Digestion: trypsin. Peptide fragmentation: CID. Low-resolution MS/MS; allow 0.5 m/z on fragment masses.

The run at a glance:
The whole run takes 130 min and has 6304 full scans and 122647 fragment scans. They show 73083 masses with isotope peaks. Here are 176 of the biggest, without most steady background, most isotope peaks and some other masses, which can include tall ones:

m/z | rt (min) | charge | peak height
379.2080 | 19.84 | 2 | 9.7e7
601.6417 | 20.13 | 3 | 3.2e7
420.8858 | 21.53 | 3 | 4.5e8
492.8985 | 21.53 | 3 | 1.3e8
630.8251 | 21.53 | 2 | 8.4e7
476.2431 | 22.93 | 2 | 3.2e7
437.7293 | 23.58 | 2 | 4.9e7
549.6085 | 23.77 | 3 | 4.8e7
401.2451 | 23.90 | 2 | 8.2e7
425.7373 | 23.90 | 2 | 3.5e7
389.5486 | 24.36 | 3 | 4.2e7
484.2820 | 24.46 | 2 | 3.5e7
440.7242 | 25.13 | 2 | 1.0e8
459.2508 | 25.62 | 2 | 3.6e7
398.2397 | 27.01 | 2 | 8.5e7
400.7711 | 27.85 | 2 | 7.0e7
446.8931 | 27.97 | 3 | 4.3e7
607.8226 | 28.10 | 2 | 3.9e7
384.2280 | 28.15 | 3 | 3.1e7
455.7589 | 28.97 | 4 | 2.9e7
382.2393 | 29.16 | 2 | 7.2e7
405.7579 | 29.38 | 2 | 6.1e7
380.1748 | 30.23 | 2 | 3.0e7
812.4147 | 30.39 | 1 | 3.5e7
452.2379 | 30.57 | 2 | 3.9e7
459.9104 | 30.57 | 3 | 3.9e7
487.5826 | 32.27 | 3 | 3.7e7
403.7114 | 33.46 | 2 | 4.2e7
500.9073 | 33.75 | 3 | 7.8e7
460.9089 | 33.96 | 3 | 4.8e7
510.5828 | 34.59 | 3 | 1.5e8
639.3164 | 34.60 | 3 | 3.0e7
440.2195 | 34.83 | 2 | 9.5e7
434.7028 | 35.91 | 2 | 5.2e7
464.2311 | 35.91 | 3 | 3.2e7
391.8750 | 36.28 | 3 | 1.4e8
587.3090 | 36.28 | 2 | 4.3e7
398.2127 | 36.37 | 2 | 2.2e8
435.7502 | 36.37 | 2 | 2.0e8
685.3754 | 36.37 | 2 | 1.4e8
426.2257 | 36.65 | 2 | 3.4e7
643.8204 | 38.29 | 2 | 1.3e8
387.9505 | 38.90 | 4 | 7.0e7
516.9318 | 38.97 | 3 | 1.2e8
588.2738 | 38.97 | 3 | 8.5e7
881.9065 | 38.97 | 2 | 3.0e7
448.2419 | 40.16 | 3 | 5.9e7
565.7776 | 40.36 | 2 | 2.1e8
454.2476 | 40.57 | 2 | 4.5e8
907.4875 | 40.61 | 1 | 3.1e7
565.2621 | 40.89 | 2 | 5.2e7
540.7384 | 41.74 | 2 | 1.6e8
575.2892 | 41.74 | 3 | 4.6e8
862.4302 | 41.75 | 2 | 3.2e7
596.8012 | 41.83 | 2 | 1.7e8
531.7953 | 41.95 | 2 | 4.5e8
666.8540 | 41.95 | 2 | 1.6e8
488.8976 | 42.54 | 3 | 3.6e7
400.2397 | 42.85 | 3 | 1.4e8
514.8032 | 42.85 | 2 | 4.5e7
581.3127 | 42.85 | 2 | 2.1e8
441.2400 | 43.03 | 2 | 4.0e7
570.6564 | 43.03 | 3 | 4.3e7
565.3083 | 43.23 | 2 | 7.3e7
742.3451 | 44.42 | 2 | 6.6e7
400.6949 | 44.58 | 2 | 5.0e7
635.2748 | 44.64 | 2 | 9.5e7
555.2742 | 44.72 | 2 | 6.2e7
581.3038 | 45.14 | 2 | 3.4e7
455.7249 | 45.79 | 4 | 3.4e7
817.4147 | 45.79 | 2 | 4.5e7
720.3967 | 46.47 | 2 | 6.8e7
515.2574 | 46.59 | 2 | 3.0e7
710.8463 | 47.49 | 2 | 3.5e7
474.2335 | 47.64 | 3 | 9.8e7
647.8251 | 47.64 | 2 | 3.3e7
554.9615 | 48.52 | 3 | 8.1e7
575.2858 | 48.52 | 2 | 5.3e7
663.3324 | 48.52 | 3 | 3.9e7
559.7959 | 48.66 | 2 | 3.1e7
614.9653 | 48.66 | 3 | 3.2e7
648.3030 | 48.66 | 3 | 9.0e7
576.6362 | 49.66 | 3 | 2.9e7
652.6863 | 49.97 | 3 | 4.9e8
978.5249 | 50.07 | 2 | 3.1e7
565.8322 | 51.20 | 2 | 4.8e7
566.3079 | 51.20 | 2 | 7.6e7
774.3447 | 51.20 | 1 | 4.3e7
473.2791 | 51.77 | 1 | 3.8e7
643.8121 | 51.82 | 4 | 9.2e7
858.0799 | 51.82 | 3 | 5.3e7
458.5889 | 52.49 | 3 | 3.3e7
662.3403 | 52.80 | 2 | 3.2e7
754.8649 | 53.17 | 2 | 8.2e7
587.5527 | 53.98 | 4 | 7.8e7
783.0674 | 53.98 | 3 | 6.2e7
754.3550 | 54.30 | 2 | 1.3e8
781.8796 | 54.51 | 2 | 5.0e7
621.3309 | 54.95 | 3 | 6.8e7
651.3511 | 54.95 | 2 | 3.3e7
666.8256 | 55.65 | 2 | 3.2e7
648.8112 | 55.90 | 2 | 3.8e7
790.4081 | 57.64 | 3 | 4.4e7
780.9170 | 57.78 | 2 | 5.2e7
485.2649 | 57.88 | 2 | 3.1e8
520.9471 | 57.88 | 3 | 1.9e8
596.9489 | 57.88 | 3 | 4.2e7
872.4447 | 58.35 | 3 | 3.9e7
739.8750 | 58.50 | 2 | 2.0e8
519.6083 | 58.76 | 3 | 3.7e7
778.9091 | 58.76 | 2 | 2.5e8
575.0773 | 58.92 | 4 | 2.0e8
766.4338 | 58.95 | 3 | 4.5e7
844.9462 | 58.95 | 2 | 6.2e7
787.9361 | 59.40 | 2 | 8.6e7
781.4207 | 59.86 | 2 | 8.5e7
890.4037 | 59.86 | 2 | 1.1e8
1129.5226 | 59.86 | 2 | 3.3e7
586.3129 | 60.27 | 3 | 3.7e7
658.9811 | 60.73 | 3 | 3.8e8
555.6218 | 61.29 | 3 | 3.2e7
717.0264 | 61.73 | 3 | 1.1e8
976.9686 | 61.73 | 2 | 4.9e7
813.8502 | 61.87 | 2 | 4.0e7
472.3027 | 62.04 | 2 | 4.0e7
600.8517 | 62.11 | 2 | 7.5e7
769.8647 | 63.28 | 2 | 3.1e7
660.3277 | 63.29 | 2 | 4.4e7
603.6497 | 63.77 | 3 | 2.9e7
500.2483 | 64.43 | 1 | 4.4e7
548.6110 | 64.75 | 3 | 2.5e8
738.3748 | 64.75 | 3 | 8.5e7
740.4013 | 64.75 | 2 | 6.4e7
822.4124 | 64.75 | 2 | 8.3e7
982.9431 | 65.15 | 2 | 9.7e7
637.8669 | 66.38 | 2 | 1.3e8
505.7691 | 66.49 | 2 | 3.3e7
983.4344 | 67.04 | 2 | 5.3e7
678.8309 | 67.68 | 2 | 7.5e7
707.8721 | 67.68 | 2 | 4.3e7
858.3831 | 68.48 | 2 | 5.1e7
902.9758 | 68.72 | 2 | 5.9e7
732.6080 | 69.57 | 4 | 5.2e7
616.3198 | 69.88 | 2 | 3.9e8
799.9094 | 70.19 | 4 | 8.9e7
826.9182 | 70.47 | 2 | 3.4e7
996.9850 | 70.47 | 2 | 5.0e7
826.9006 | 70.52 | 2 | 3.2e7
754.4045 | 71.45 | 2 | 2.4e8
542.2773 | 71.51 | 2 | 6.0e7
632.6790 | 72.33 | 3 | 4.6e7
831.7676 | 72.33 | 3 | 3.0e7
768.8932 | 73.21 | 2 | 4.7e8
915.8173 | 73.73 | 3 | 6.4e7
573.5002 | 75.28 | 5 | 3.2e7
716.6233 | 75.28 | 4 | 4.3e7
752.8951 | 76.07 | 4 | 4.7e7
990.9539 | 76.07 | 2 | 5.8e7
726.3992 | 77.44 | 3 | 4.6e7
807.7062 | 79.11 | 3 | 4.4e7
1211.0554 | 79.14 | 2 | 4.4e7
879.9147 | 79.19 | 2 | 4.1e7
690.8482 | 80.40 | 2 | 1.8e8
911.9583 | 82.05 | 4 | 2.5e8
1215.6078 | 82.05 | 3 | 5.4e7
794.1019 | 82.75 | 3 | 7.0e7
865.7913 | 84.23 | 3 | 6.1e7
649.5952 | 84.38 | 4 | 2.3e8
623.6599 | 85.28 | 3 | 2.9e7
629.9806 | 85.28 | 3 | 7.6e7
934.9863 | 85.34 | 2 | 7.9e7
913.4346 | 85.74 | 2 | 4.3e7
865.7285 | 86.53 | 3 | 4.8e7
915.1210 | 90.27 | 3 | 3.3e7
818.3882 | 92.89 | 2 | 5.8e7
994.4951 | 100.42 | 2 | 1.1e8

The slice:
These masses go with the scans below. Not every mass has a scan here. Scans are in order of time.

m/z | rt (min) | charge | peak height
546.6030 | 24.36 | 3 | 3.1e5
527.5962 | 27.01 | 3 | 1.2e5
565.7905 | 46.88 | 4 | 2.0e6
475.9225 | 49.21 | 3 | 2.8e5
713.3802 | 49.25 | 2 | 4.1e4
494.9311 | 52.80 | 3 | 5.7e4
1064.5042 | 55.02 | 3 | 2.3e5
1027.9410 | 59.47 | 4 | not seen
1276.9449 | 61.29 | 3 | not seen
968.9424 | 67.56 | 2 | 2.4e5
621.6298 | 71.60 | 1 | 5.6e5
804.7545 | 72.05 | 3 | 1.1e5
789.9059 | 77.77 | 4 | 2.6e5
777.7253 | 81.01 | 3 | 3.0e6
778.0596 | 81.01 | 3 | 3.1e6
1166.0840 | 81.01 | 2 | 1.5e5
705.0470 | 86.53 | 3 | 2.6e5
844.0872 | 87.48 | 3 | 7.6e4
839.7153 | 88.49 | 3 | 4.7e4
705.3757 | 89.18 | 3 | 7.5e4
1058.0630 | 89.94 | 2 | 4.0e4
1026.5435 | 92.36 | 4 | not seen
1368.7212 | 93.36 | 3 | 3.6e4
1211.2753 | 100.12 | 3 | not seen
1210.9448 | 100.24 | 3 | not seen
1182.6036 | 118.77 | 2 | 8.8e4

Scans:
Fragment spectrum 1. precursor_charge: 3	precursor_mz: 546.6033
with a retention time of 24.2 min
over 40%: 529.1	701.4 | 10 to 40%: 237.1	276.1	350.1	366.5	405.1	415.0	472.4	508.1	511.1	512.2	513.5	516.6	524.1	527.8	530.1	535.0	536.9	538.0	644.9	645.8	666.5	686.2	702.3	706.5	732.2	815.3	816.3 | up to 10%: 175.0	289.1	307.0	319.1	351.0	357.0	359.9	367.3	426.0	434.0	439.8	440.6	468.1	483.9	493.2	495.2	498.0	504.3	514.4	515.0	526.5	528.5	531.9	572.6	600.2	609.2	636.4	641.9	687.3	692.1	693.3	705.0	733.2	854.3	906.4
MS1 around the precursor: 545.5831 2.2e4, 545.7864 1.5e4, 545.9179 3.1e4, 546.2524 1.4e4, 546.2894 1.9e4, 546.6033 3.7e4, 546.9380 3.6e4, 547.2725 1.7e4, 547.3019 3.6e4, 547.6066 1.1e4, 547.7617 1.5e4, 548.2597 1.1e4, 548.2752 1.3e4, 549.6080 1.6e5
Best match: VHLAEPSGDPAKEC[+57.0215]K
Confidence in the match: 98%
Next best: none
Marked peaks: 701.4 y13^2, 513.5 y14^3, 644.9 y12^2, 237.1 b2, 350.1 b3, 666.5 b13^2, 732.2 y6, 307.0 y2, 906.4 b9, 289.1 y2-18, 609.2 y11^2

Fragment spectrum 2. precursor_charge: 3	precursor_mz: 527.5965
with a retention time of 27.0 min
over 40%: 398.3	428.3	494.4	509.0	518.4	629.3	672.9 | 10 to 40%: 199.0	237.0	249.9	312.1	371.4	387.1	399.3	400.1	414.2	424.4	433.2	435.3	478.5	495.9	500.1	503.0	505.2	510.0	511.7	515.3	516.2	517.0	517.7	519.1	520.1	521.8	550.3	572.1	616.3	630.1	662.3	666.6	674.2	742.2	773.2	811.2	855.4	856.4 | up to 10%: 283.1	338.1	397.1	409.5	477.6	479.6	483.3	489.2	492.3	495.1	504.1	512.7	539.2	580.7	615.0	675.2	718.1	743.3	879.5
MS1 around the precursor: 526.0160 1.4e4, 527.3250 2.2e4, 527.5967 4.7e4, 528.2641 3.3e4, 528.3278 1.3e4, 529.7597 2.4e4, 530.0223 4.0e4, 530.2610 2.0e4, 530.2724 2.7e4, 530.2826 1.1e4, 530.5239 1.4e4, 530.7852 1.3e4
Relative to scan 1, the neutral mass is about 57.02 Da lighter. Shared peaks include that scan's b2 and b13^2. Shifted by that mass, divided by the ion's charge: scan 1's y2 to 249.9, y11^2 to 580.7, y12^2 to 616.3, y13^2 to 672.9.
Best match: VHLAEPSGDPAKECK
Confidence in the match: 99%
Next best: none
Marked peaks: 672.9 y13^2, 629.3 b6-18, 666.6 b13^2, 616.3 y12^2, 516.2 y10^2, 237.0 b2, 249.9 y2, 630.1 b6-18 iso1, 550.3 b5, 521.8 parent-18^3, 424.4 y8^2, 718.1 b14^2, 580.7 y11^2, 283.1 y8^3, 489.2 y4-18

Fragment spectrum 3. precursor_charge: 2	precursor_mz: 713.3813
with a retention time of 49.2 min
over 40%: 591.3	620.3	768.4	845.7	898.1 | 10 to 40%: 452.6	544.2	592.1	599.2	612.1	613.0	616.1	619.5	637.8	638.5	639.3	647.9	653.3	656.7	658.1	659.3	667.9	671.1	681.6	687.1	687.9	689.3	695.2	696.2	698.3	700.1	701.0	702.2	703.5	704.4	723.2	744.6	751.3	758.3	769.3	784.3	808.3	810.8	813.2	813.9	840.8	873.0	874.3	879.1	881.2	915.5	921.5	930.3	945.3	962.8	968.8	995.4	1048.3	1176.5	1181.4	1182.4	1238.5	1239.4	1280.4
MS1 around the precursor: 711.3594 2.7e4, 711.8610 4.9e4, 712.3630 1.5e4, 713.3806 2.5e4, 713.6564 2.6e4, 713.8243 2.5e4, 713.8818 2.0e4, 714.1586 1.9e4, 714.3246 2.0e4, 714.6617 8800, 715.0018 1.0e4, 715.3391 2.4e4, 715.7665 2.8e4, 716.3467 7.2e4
Best match: MIADNISHGLNLK
Confidence in the match: 99%
Next best: none
Marked peaks: 591.3 y11^2, 768.4 y7, 704.4 parent-18^2, 647.9 y12^2, 544.2 y5, 1181.4 y11, 995.4 y9, 769.3 y7 iso1, 751.3 y7-17

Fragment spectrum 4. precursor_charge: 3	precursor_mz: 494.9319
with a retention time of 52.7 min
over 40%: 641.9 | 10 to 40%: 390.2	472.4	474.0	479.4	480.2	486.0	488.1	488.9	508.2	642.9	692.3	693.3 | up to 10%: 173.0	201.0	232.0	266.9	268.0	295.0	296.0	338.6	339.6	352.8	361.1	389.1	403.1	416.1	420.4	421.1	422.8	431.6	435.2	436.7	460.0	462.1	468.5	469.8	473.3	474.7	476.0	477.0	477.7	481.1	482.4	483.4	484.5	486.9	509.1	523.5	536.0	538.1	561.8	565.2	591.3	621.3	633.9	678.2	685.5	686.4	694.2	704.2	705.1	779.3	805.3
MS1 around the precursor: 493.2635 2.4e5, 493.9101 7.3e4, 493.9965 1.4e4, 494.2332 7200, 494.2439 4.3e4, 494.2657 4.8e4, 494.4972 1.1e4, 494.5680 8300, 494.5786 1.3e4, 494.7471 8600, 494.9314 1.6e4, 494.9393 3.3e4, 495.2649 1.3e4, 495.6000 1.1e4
Best match: ICKYPVTGLFEGR
Confidence in the match: 99%
Next best: none
Marked peaks: 508.2 y4 or b4, 488.1 y9^2 or b9^2, 479.4 b9-18^2 or y9-18^2, 390.2 y7^2, 361.1 y3, 779.3 y7, 633.9 y11^2, 704.2 b6, 678.2 y6, 621.3 y5, 232.0 y2, 805.3 b7

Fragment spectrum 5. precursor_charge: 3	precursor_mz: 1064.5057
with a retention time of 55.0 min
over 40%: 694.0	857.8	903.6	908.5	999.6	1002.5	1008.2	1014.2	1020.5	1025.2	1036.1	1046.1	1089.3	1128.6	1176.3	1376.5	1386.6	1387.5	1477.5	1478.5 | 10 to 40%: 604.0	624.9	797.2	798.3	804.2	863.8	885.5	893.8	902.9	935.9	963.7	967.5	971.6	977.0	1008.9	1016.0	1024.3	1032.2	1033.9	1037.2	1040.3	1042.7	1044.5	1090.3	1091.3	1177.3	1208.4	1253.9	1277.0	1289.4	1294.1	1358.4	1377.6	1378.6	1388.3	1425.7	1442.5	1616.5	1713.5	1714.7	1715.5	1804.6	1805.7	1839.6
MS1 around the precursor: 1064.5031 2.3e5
Best match: RSN[+0.9840]SVDTGPSSSLSTPTEPLSPTSSLGEERN picked at isotope +1
Confidence in the match: 80%
Next best: none
Marked peaks: 857.8 y16^2, 1386.6 y13, 1477.5 b15, 1089.3 y10 or b11, 1387.5 y13 iso1, 1008.2 y19^2 or b20^2, 694.0 y13^2, 1478.5 b15 iso1, 1176.3 y11 or b12, 1376.5 b14, 1713.5 y16, 1294.1 b26^2, 604.0 y5, 1804.6 b18, 1377.6 b14 iso1, 1805.7 b18 iso1, 804.2 y7, 1091.3 b22-17^2 or b22-18^2, 1616.5 y15, 902.9 b18^2, 1358.4 b14-18, 1289.4 y12 or b13, 1714.7 y16 iso1, 1442.5 b29-18^2

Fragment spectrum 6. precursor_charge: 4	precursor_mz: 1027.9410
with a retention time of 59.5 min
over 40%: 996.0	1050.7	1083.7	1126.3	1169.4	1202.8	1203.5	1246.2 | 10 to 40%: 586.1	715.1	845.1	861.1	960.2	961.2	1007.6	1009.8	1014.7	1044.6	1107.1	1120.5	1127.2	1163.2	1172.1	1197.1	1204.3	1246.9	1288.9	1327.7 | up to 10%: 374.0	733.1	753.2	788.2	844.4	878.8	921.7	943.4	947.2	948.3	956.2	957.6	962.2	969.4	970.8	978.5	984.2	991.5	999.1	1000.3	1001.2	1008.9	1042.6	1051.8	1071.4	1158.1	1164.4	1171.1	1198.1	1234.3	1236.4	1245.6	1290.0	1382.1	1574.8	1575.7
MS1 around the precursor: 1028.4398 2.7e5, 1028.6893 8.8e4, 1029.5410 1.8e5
Best match: [+42.0106]-SDEETEQVEEQYEEEEEAQEEEEVQEEEKPRPK
Confidence in the match: 90%
Next best: none
Marked peaks: 1050.7 y25^3, 1083.7 y26^3, 1126.3 y27^3, 1169.4 y28^3, 1202.8 y29^3, 1246.2 y30^3, 1288.9 y31^3, 960.2 b8, 715.1 b6-18, 1107.1 y18^2, 961.2 b8 iso1, 1007.6 y24^3, 861.1 b7, 586.1 b5-18, 1327.7 y32^3, 1236.4 y20^2, 844.4 b7-17, 374.0 b3, 1071.4 b9-18, 1382.1 y22^2, 943.4 b8-17, 1042.6 y17^2

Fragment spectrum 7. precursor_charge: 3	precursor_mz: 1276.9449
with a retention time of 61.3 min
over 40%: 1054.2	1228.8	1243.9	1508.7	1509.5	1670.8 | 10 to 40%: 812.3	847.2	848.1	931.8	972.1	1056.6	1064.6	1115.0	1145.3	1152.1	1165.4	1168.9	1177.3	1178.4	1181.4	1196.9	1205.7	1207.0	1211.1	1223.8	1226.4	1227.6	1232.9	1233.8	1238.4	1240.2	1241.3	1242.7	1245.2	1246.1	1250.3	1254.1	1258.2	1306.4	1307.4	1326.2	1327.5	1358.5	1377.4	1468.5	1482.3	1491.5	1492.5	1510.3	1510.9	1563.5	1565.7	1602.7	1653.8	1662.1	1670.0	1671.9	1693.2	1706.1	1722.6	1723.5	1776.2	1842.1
Best match: SGGASEPLLPHQPSLETQLYC[+57.0215]GQAEGGSEGPSTSGTLK picked at isotope +1
Confidence in the match: 65%
Next best: SGGASEPLLPHQPSLETQLYC[+57.0215]GQ[+0.9840]AEGGSEGPSTSGTLK (10%); SGGASEPLLPHQPSLETQ[+0.9840]LYC[+57.0215]GQAEGGSEGPSTSGTLK (10%)
Marked peaks for the first candidate: 1508.7 y29^2, 1670.8 y32^2, 1228.8 y36^3, 1326.2 b25^2, 847.2 y9, 1491.5 b29^2, 1177.3 y13, 1722.6 y18, 1723.5 y18 iso1, 1306.4 y14, 848.1 y9 iso1, 1327.5 y26^2, 1662.1 b33^2, 1706.1 b34^2, 1307.4 y14 iso1, 812.3 b9, 1226.4 b23^2 or y24-18^2, 1178.4 y13 iso1, 972.1 b19^2, 1602.7 b32-18^2, 1377.4 y15, 1358.5 b14

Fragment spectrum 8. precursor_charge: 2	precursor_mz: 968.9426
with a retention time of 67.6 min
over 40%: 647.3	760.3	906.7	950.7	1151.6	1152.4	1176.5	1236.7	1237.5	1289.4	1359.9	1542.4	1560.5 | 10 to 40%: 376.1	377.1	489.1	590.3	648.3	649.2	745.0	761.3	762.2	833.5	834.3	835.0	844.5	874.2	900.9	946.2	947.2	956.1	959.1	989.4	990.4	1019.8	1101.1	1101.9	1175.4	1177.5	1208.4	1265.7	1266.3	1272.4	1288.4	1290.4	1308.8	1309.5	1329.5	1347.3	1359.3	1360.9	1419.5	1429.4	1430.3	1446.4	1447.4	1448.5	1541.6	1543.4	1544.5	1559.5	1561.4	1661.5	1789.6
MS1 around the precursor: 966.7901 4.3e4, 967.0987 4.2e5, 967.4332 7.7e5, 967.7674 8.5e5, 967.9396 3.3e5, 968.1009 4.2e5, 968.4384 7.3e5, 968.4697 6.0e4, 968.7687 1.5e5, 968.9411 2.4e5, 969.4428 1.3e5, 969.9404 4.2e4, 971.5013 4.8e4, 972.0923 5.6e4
Best match: CQAICDQWDNLGTLTQK
Confidence in the match: 90%
Next best: none
Marked peaks: 647.3 y6, 760.3 y7, 1175.4 y10, 376.1 y3, 648.3 y6 iso1, 989.4 y9, 590.3 y5, 1272.4 b11-18, 761.3 y7 iso1, 489.1 y4, 874.2 y8, 762.2 b7, 1347.3 b12, 1329.5 b12-18, 844.5 y15-18^2

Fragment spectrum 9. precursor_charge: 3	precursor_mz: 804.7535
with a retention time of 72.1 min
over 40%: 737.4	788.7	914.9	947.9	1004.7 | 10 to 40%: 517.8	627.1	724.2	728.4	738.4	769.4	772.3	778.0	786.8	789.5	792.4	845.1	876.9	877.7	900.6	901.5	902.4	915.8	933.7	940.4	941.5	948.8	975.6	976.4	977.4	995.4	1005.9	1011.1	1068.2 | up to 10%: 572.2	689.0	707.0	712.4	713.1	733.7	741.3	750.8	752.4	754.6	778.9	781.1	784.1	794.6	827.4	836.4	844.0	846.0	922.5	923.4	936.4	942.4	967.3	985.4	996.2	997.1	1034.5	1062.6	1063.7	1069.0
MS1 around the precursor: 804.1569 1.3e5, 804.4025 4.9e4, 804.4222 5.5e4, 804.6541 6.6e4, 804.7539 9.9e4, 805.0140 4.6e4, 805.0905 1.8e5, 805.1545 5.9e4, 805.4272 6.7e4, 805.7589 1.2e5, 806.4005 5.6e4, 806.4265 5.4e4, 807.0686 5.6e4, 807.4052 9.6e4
Best match: FENAFLSHVISQHQ[+0.9840]SLLGNIR picked at isotope +1
Confidence in the match: 75%
Next best: FEN[+0.9840]AFLSHVISQHQSLLGNIR picked at isotope +1 (10%)
Marked peaks for the first candidate: 901.5 y8, 1068.2 y19^2, 975.6 y17^2, 902.4 y8 iso1, 772.3 y7, 1011.1 y18^2, 1062.6 b19^2, 733.7 y13^2, 572.2 y5, 836.4 y15-18^2

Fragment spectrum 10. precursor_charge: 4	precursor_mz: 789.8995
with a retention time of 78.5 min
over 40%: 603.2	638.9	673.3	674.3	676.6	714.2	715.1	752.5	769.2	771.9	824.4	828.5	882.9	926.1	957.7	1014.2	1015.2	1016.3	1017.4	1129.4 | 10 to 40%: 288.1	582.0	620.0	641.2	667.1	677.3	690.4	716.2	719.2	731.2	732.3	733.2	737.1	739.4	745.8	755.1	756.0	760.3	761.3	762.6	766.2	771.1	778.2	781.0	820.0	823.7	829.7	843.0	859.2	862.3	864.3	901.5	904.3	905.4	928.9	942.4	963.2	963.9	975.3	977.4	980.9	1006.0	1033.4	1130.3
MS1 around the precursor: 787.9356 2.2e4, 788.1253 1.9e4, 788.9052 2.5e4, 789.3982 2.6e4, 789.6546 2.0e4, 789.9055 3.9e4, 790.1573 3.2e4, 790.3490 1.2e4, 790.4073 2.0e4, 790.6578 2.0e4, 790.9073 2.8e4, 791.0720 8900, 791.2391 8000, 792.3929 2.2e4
Best match: MHAAYIRPGGVHQDLPLGLLDDIYEFSK picked at isotope +1
Confidence in the match: 30%
Next best: MHAAYIRPGGVHQ[+0.9840]DLPLGLLDDIYEFSK (25%)
Deamidation and a 13C precursor both add about 1 Da.
Marked peaks for the first candidate: 1014.2 b19^2, 714.2 b20^3, 752.5 b21^3, 1016.3 y8, 676.6 b19^3, 882.9 b24^3, 957.7 b18^2, 771.9 y21^3, 926.1 b25^3, 673.3 y5, 1129.4 y9, 1017.4 y8 iso1, 823.7 b15^2 or y22^3, 928.9 b17^2, 582.0 b16^3, 901.5 y7, 739.4 y20^3, 288.1 b5^2, 963.2 y26^3, 1130.3 y9 iso1

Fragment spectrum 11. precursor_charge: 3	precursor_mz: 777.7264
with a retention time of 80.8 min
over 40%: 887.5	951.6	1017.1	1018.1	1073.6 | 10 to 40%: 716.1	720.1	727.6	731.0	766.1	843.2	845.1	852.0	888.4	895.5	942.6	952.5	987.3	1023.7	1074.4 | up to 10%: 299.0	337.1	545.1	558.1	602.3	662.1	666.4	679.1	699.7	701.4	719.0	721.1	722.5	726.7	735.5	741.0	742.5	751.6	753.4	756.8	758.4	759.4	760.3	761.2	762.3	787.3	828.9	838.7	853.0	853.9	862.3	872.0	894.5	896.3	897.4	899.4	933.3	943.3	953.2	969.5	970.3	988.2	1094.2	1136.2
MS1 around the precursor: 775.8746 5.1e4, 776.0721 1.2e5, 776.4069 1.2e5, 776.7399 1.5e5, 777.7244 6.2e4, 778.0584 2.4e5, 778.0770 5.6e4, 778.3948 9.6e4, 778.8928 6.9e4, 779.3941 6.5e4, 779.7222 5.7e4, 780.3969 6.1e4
Best match: ANLMQAEIEELRASLEQTER
Confidence in the match: 99%
Next best: none
Marked peaks: 951.6 y16^2, 1017.1 y17^2, 887.5 y15^2, 1073.6 y18^2, 852.0 y14^2, 716.1 y18^3, 942.6 y16-18^2, 731.0 y12^2, 758.4 b7, 787.3 y13^2, 299.0 b3, 666.4 y11^2, 735.5 b13^2, 759.4 b7 iso1, 558.1 b5

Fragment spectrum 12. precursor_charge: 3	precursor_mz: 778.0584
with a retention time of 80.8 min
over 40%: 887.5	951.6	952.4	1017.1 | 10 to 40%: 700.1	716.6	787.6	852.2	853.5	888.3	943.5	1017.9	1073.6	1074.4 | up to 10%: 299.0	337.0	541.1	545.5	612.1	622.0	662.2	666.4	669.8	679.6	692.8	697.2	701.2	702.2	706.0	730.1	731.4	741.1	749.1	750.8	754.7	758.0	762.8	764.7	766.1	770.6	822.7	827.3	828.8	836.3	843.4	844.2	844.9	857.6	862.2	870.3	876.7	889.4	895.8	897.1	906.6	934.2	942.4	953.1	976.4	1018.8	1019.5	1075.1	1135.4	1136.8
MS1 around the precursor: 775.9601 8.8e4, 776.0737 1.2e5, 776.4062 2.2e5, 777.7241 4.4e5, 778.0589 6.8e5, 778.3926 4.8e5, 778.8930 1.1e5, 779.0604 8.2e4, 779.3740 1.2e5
Best match: ANLMQAEIEELRASLEQTER picked at isotope +1
Confidence in the match: 90%
Next best: none
Marked peaks: 1017.1 y17^2, 951.6 y16^2, 887.5 y15^2, 1073.6 y18^2, 852.2 y14^2, 787.6 y13^2, 853.5 b8-18, 700.1 b12^2, 299.0 b3, 662.2 y5, 666.4 y11^2

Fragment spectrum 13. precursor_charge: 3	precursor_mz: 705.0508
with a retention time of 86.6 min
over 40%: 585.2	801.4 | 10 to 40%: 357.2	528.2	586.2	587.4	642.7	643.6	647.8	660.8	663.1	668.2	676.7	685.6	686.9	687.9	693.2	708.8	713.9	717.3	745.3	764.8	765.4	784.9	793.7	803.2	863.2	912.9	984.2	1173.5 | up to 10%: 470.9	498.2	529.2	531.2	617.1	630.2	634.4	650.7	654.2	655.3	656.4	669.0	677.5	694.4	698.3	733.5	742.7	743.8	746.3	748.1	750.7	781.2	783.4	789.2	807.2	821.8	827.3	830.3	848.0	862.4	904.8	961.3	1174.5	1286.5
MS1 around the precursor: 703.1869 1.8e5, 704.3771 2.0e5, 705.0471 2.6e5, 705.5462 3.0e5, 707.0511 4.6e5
Best match: SDFNGLNNVLVIELGGNPLK
Confidence in the match: 90%
Next best: none
Marked peaks: 585.2 y6, 528.2 y5, 793.7 b15^2, 764.8 b14^2, 587.4 b11^2, 984.2 b19^2, 586.2 y6 iso1, 357.2 y3, 1173.5 b11, 708.8 b13^2, 1174.5 b11 iso1, 862.4 b8, 698.3 y7, 827.3 y8, 470.9 y9^2, 1286.5 b12, 529.2 y5 iso1, 821.8 b16^2, 748.1 b7, 961.3 b9

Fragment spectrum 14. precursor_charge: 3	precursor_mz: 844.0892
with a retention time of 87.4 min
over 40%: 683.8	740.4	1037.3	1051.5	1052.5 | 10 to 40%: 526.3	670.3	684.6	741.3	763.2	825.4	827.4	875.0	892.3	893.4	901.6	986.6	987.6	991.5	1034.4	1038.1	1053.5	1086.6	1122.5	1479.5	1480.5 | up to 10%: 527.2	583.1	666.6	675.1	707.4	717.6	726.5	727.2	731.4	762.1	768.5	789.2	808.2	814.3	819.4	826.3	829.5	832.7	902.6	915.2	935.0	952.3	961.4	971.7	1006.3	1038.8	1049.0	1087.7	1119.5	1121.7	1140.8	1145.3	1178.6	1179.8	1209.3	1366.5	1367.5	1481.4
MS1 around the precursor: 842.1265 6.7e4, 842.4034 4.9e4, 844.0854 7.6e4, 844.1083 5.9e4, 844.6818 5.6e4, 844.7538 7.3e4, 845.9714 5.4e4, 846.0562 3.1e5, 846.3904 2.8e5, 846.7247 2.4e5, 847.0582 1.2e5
Best match: RVFIMDSC[+57.0215]DELIPEYLNFIR
Confidence in the match: 85%
Next best: none
Marked peaks: 740.4 b12^2, 1051.5 y8, 1052.5 y8 iso1, 683.8 b11^2, 526.3 y8^2, 1479.5 b12, 991.5 b16^2, 1480.5 b12 iso1, 1122.5 b18^2, 1034.4 y8-17, 825.4 y6, 935.0 b15^2, 1178.6 b19^2 or y19-18^2, 1366.5 b11, 731.4 b12-18^2, 1367.5 b11 iso1

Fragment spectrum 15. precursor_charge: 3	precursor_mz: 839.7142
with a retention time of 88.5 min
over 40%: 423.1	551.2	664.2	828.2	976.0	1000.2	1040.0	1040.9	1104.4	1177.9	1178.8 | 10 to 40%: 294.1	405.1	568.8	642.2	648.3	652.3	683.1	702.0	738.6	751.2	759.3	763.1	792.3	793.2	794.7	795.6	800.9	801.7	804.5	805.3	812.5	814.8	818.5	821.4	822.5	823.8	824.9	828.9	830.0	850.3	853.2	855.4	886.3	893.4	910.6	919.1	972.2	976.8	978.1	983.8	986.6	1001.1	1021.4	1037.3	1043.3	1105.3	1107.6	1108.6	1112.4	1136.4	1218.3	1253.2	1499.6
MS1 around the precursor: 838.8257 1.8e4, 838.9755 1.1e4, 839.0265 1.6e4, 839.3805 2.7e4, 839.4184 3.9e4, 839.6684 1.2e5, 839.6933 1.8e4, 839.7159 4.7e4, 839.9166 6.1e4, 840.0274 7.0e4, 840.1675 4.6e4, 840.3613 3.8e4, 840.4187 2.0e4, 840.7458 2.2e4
Best match: AALAQLQEAFQMTDMTMEAAC[+57.0215]GK picked at isotope +1
Confidence in the match: 40%
Next best: none
Marked peaks: 1043.3 b10, 850.3 y8-17, 652.3 b12^2

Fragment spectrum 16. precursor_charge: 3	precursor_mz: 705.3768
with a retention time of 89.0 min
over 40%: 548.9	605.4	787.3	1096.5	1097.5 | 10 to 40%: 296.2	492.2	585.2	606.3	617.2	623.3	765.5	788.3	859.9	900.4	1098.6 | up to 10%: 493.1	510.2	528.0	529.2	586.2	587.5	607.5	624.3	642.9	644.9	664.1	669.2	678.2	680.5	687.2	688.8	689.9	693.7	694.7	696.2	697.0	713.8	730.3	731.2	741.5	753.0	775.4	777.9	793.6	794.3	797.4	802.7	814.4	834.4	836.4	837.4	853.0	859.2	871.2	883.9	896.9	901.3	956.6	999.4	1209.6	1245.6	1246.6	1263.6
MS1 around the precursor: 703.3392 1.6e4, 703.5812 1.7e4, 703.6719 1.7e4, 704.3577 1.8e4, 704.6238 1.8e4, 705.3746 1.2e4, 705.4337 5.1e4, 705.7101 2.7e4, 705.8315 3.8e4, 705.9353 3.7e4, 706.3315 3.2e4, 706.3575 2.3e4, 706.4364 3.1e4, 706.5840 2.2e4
Best match: unknown

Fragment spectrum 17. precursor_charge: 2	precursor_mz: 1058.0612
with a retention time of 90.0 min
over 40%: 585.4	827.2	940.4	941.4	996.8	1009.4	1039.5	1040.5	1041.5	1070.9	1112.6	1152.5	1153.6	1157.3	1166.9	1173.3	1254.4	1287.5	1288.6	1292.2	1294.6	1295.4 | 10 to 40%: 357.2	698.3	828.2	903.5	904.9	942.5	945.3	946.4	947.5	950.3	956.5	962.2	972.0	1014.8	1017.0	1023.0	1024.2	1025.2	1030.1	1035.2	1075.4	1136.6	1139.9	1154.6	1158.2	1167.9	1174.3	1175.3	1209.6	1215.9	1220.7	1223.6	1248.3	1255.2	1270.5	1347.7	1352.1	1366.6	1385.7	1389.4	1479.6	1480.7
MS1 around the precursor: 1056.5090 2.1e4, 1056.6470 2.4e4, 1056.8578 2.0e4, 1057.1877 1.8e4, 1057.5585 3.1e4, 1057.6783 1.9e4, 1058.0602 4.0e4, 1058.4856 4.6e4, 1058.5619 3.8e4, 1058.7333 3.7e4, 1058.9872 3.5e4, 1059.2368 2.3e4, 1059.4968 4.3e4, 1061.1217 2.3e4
Best match: SDFN[+0.9840]GLNNVLVIELGGNPLK picked at isotope +1
Confidence in the match: 55%
Next best: none
Marked peaks: 1039.5 y10, 940.4 y9, 1152.5 y11, 827.2 y8, 1040.5 y10 iso1, 1153.6 y11 iso1, 585.4 y6, 941.4 y9 iso1, 1287.5 b12, 828.2 y8 iso1, 962.2 b9, 1075.4 b10, 698.3 y7, 956.5 y18^2, 1479.6 y14, 357.2 y3, 1480.7 y14 iso1, 945.3 b9-17

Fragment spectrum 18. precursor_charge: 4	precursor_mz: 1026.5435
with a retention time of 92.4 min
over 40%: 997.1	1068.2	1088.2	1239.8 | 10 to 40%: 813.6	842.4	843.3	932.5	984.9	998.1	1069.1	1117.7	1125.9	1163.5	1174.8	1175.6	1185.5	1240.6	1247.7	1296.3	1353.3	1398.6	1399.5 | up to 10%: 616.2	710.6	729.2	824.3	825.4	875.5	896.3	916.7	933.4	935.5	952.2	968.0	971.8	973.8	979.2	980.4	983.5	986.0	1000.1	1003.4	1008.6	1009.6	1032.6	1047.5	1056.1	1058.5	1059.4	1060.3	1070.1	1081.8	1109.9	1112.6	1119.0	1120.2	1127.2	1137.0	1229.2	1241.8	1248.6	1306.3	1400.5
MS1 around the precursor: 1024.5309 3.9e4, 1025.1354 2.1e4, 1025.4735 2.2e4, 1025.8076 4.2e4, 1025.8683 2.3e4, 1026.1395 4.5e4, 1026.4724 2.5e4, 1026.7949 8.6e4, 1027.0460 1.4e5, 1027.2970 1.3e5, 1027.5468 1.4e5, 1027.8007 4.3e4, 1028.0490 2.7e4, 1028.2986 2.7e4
Best match: SFQGPVLIGSAQGGVNIEDVAAENPEAIVKEPIDIVEGIK
Confidence in the match: 99%
Next best: none
Marked peaks: 1068.2 y20^2, 1088.2 y32^3, 997.1 y18^2, 1239.8 y23^2, 932.5 y17^2, 1125.9 y33^3, 1117.7 y21^2, 842.4 b8, 984.9 b20^2, 1353.3 y25^2, 1174.8 y22^2, 1247.7 y37^3, 1163.5 y34^3, 1185.5 b12, 1296.3 y24^2, 843.3 b8 iso1, 1398.6 b15, 1056.1 b22^2, 1112.6 y10, 825.4 b8-17, 729.2 b7, 875.5 y16^2, 983.5 y9, 824.3 b8-18, 616.2 b6, 1032.6 y19^2

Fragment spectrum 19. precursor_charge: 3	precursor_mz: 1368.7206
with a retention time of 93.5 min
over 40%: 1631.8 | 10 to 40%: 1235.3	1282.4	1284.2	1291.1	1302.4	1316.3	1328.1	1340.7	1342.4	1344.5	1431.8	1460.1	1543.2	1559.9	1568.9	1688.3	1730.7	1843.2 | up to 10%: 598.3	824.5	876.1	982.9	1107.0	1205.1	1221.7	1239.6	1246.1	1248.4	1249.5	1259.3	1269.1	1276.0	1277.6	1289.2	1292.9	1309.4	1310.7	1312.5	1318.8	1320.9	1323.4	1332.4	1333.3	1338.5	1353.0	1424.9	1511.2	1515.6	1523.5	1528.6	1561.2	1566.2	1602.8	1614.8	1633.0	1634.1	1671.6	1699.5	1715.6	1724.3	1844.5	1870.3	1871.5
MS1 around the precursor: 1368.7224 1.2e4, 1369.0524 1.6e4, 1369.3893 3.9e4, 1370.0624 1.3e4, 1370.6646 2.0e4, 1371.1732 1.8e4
Best match: SFQGPVLIGSAQGGVN[+0.9840]IEDVAAENPEAIVKEPIDIVEGIK
Confidence in the match: 40%
Next best: SFQGPVLIGSAQGGVNIEDVAAEN[+0.9840]PEAIVKEPIDIVEGIK (10%); SFQGPVLIGSAQ[+0.9840]GGVNIEDVAAENPEAIVKEPIDIVEGIK (5%)
Localization is not certain.
Marked peaks for the first candidate: 1631.8 y32^2, 1460.1 y28^2, 1431.8 y27^2, 1688.3 y33^2, 1559.9 y30^2, 1291.1 b26^2 or y38^3, 1843.2 y36^2, 598.3 b6-18, 1239.6 y23^2, 824.5 b8-18

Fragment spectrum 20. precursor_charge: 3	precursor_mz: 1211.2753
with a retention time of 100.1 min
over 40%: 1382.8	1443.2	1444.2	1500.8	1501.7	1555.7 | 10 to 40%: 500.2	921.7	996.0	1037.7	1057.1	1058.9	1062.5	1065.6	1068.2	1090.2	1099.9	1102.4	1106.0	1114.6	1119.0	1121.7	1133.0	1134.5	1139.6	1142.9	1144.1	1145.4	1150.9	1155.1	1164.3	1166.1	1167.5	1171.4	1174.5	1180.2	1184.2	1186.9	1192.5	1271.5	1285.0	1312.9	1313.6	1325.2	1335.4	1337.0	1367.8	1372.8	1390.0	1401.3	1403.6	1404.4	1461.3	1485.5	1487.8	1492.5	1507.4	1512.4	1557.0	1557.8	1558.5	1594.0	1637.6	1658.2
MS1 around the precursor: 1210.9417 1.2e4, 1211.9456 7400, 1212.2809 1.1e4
Best match: SLDMAIDPDSLTYTVQHQVLGSDQWTALVTGLR picked at isotope +1
Confidence in the match: 25%
Next best: AGLRERDQLLAINGVSC[+57.0215]TNFSHASAMTLIDASGR (10%)
Marked peaks for the first candidate: 1443.2 y26^2, 1500.8 y27^2, 1557.8 y28^2, 1114.6 b20^2, 500.2 b5-18, 1403.6 y13, 1401.3 b25^2, 1062.5 y29^3, 1404.4 y13 iso1, 1658.2 y30^2, 1186.9 y21^2 or b22^2

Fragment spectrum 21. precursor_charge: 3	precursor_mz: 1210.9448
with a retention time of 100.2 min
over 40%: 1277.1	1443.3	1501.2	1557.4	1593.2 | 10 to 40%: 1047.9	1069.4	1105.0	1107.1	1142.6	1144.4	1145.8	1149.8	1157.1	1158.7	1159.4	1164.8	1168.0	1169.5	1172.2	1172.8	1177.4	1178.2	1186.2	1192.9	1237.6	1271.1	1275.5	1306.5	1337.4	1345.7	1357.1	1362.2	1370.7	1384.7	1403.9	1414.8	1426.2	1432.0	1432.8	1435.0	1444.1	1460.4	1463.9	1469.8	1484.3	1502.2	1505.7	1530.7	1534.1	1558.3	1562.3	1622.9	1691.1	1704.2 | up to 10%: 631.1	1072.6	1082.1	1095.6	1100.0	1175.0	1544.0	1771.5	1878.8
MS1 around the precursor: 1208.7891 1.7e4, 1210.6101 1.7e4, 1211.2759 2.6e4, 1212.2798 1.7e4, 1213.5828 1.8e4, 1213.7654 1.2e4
Best match: SLDMAIDPDSLTYTVQHQVLGSDQWTALVTGLR
Confidence in the match: 90%
Next best: none
Marked peaks: 1443.3 y26^2, 1501.2 y27^2, 1557.4 y28^2, 1593.2 b29^2 or y29^2, 1237.6 y22^2, 1144.4 y31^3 or y10, 1505.7 b14-18, 1403.9 y13, 1105.0 y20^2, 1622.9 b15, 1337.4 y24^2, 1544.0 b28^2

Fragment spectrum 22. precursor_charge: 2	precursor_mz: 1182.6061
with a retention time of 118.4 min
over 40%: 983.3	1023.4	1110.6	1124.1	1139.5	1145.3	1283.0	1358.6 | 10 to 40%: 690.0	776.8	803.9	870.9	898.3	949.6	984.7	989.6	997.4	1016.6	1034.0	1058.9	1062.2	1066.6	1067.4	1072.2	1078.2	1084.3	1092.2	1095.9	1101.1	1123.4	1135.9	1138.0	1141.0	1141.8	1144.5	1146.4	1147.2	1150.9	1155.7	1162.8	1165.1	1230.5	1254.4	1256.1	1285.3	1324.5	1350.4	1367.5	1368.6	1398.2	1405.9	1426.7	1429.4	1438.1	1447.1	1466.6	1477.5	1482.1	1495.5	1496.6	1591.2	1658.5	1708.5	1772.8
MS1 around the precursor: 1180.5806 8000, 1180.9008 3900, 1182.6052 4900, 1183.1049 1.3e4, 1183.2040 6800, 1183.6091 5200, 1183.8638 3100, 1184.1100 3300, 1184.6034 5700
Best match: SEVELVQIVIDGVNYLVDCEK
Confidence in the match: 50%
Next best: none
Marked peaks: 983.3 y8, 1110.6 b10, 1139.5 y10, 1254.4 y11, 898.3 b8, 1658.5 b15, 1495.5 b14, 1367.5 y12, 1350.4 y12-17, 997.4 b9, 1466.6 y13, 1368.6 y12 iso1, 1496.6 b14 iso1

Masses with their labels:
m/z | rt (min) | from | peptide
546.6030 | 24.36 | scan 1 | VHLAEPSGDPAKEC[+57.0215]K
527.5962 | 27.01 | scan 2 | VHLAEPSGDPAKECK
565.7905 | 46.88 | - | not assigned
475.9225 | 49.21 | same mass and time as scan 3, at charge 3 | MIADNISHGLNLK
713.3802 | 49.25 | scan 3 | MIADNISHGLNLK
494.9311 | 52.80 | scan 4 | ICKYPVTGLFEGR
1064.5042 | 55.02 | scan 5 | RSN[+0.9840]SVDTGPSSSLSTPTEPLSPTSSLGEERN picked at isotope +1 (uncertain)
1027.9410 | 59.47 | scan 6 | [+42.0106]-SDEETEQVEEQYEEEEEAQEEEEVQEEEKPRPK
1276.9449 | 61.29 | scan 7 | SGGASEPLLPHQPSLETQLYC[+57.0215]GQAEGGSEGPSTSGTLK picked at isotope +1 (uncertain)
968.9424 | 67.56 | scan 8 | CQAICDQWDNLGTLTQK
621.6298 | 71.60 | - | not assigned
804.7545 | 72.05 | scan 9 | FENAFLSHVISQHQ[+0.9840]SLLGNIR picked at isotope +1 (uncertain)
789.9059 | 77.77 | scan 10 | MHAAYIRPGGVHQDLPLGLLDDIYEFSK picked at isotope +1 (only a guess)
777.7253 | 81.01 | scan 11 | ANLMQAEIEELRASLEQTER
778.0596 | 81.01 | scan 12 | ANLMQAEIEELRASLEQTER picked at isotope +1
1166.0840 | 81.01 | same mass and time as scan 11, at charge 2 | ANLMQAEIEELRASLEQTER
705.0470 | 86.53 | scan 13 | SDFNGLNNVLVIELGGNPLK
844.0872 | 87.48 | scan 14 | RVFIMDSC[+57.0215]DELIPEYLNFIR
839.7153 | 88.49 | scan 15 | AALAQLQEAFQMTDMTMEAAC[+57.0215]GK picked at isotope +1 (only a guess)
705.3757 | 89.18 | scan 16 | not assigned
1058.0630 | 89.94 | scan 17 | SDFN[+0.9840]GLNNVLVIELGGNPLK picked at isotope +1 (uncertain)
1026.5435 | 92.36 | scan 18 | SFQGPVLIGSAQGGVNIEDVAAENPEAIVKEPIDIVEGIK
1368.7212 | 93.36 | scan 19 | SFQGPVLIGSAQGGVN[+0.9840]IEDVAAENPEAIVKEPIDIVEGIK (only a guess)
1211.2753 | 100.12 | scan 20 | SLDMAIDPDSLTYTVQHQVLGSDQWTALVTGLR picked at isotope +1 (only a guess)
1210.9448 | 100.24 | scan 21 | SLDMAIDPDSLTYTVQHQVLGSDQWTALVTGLR
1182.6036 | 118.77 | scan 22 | SEVELVQIVIDGVNYLVDCEK (uncertain)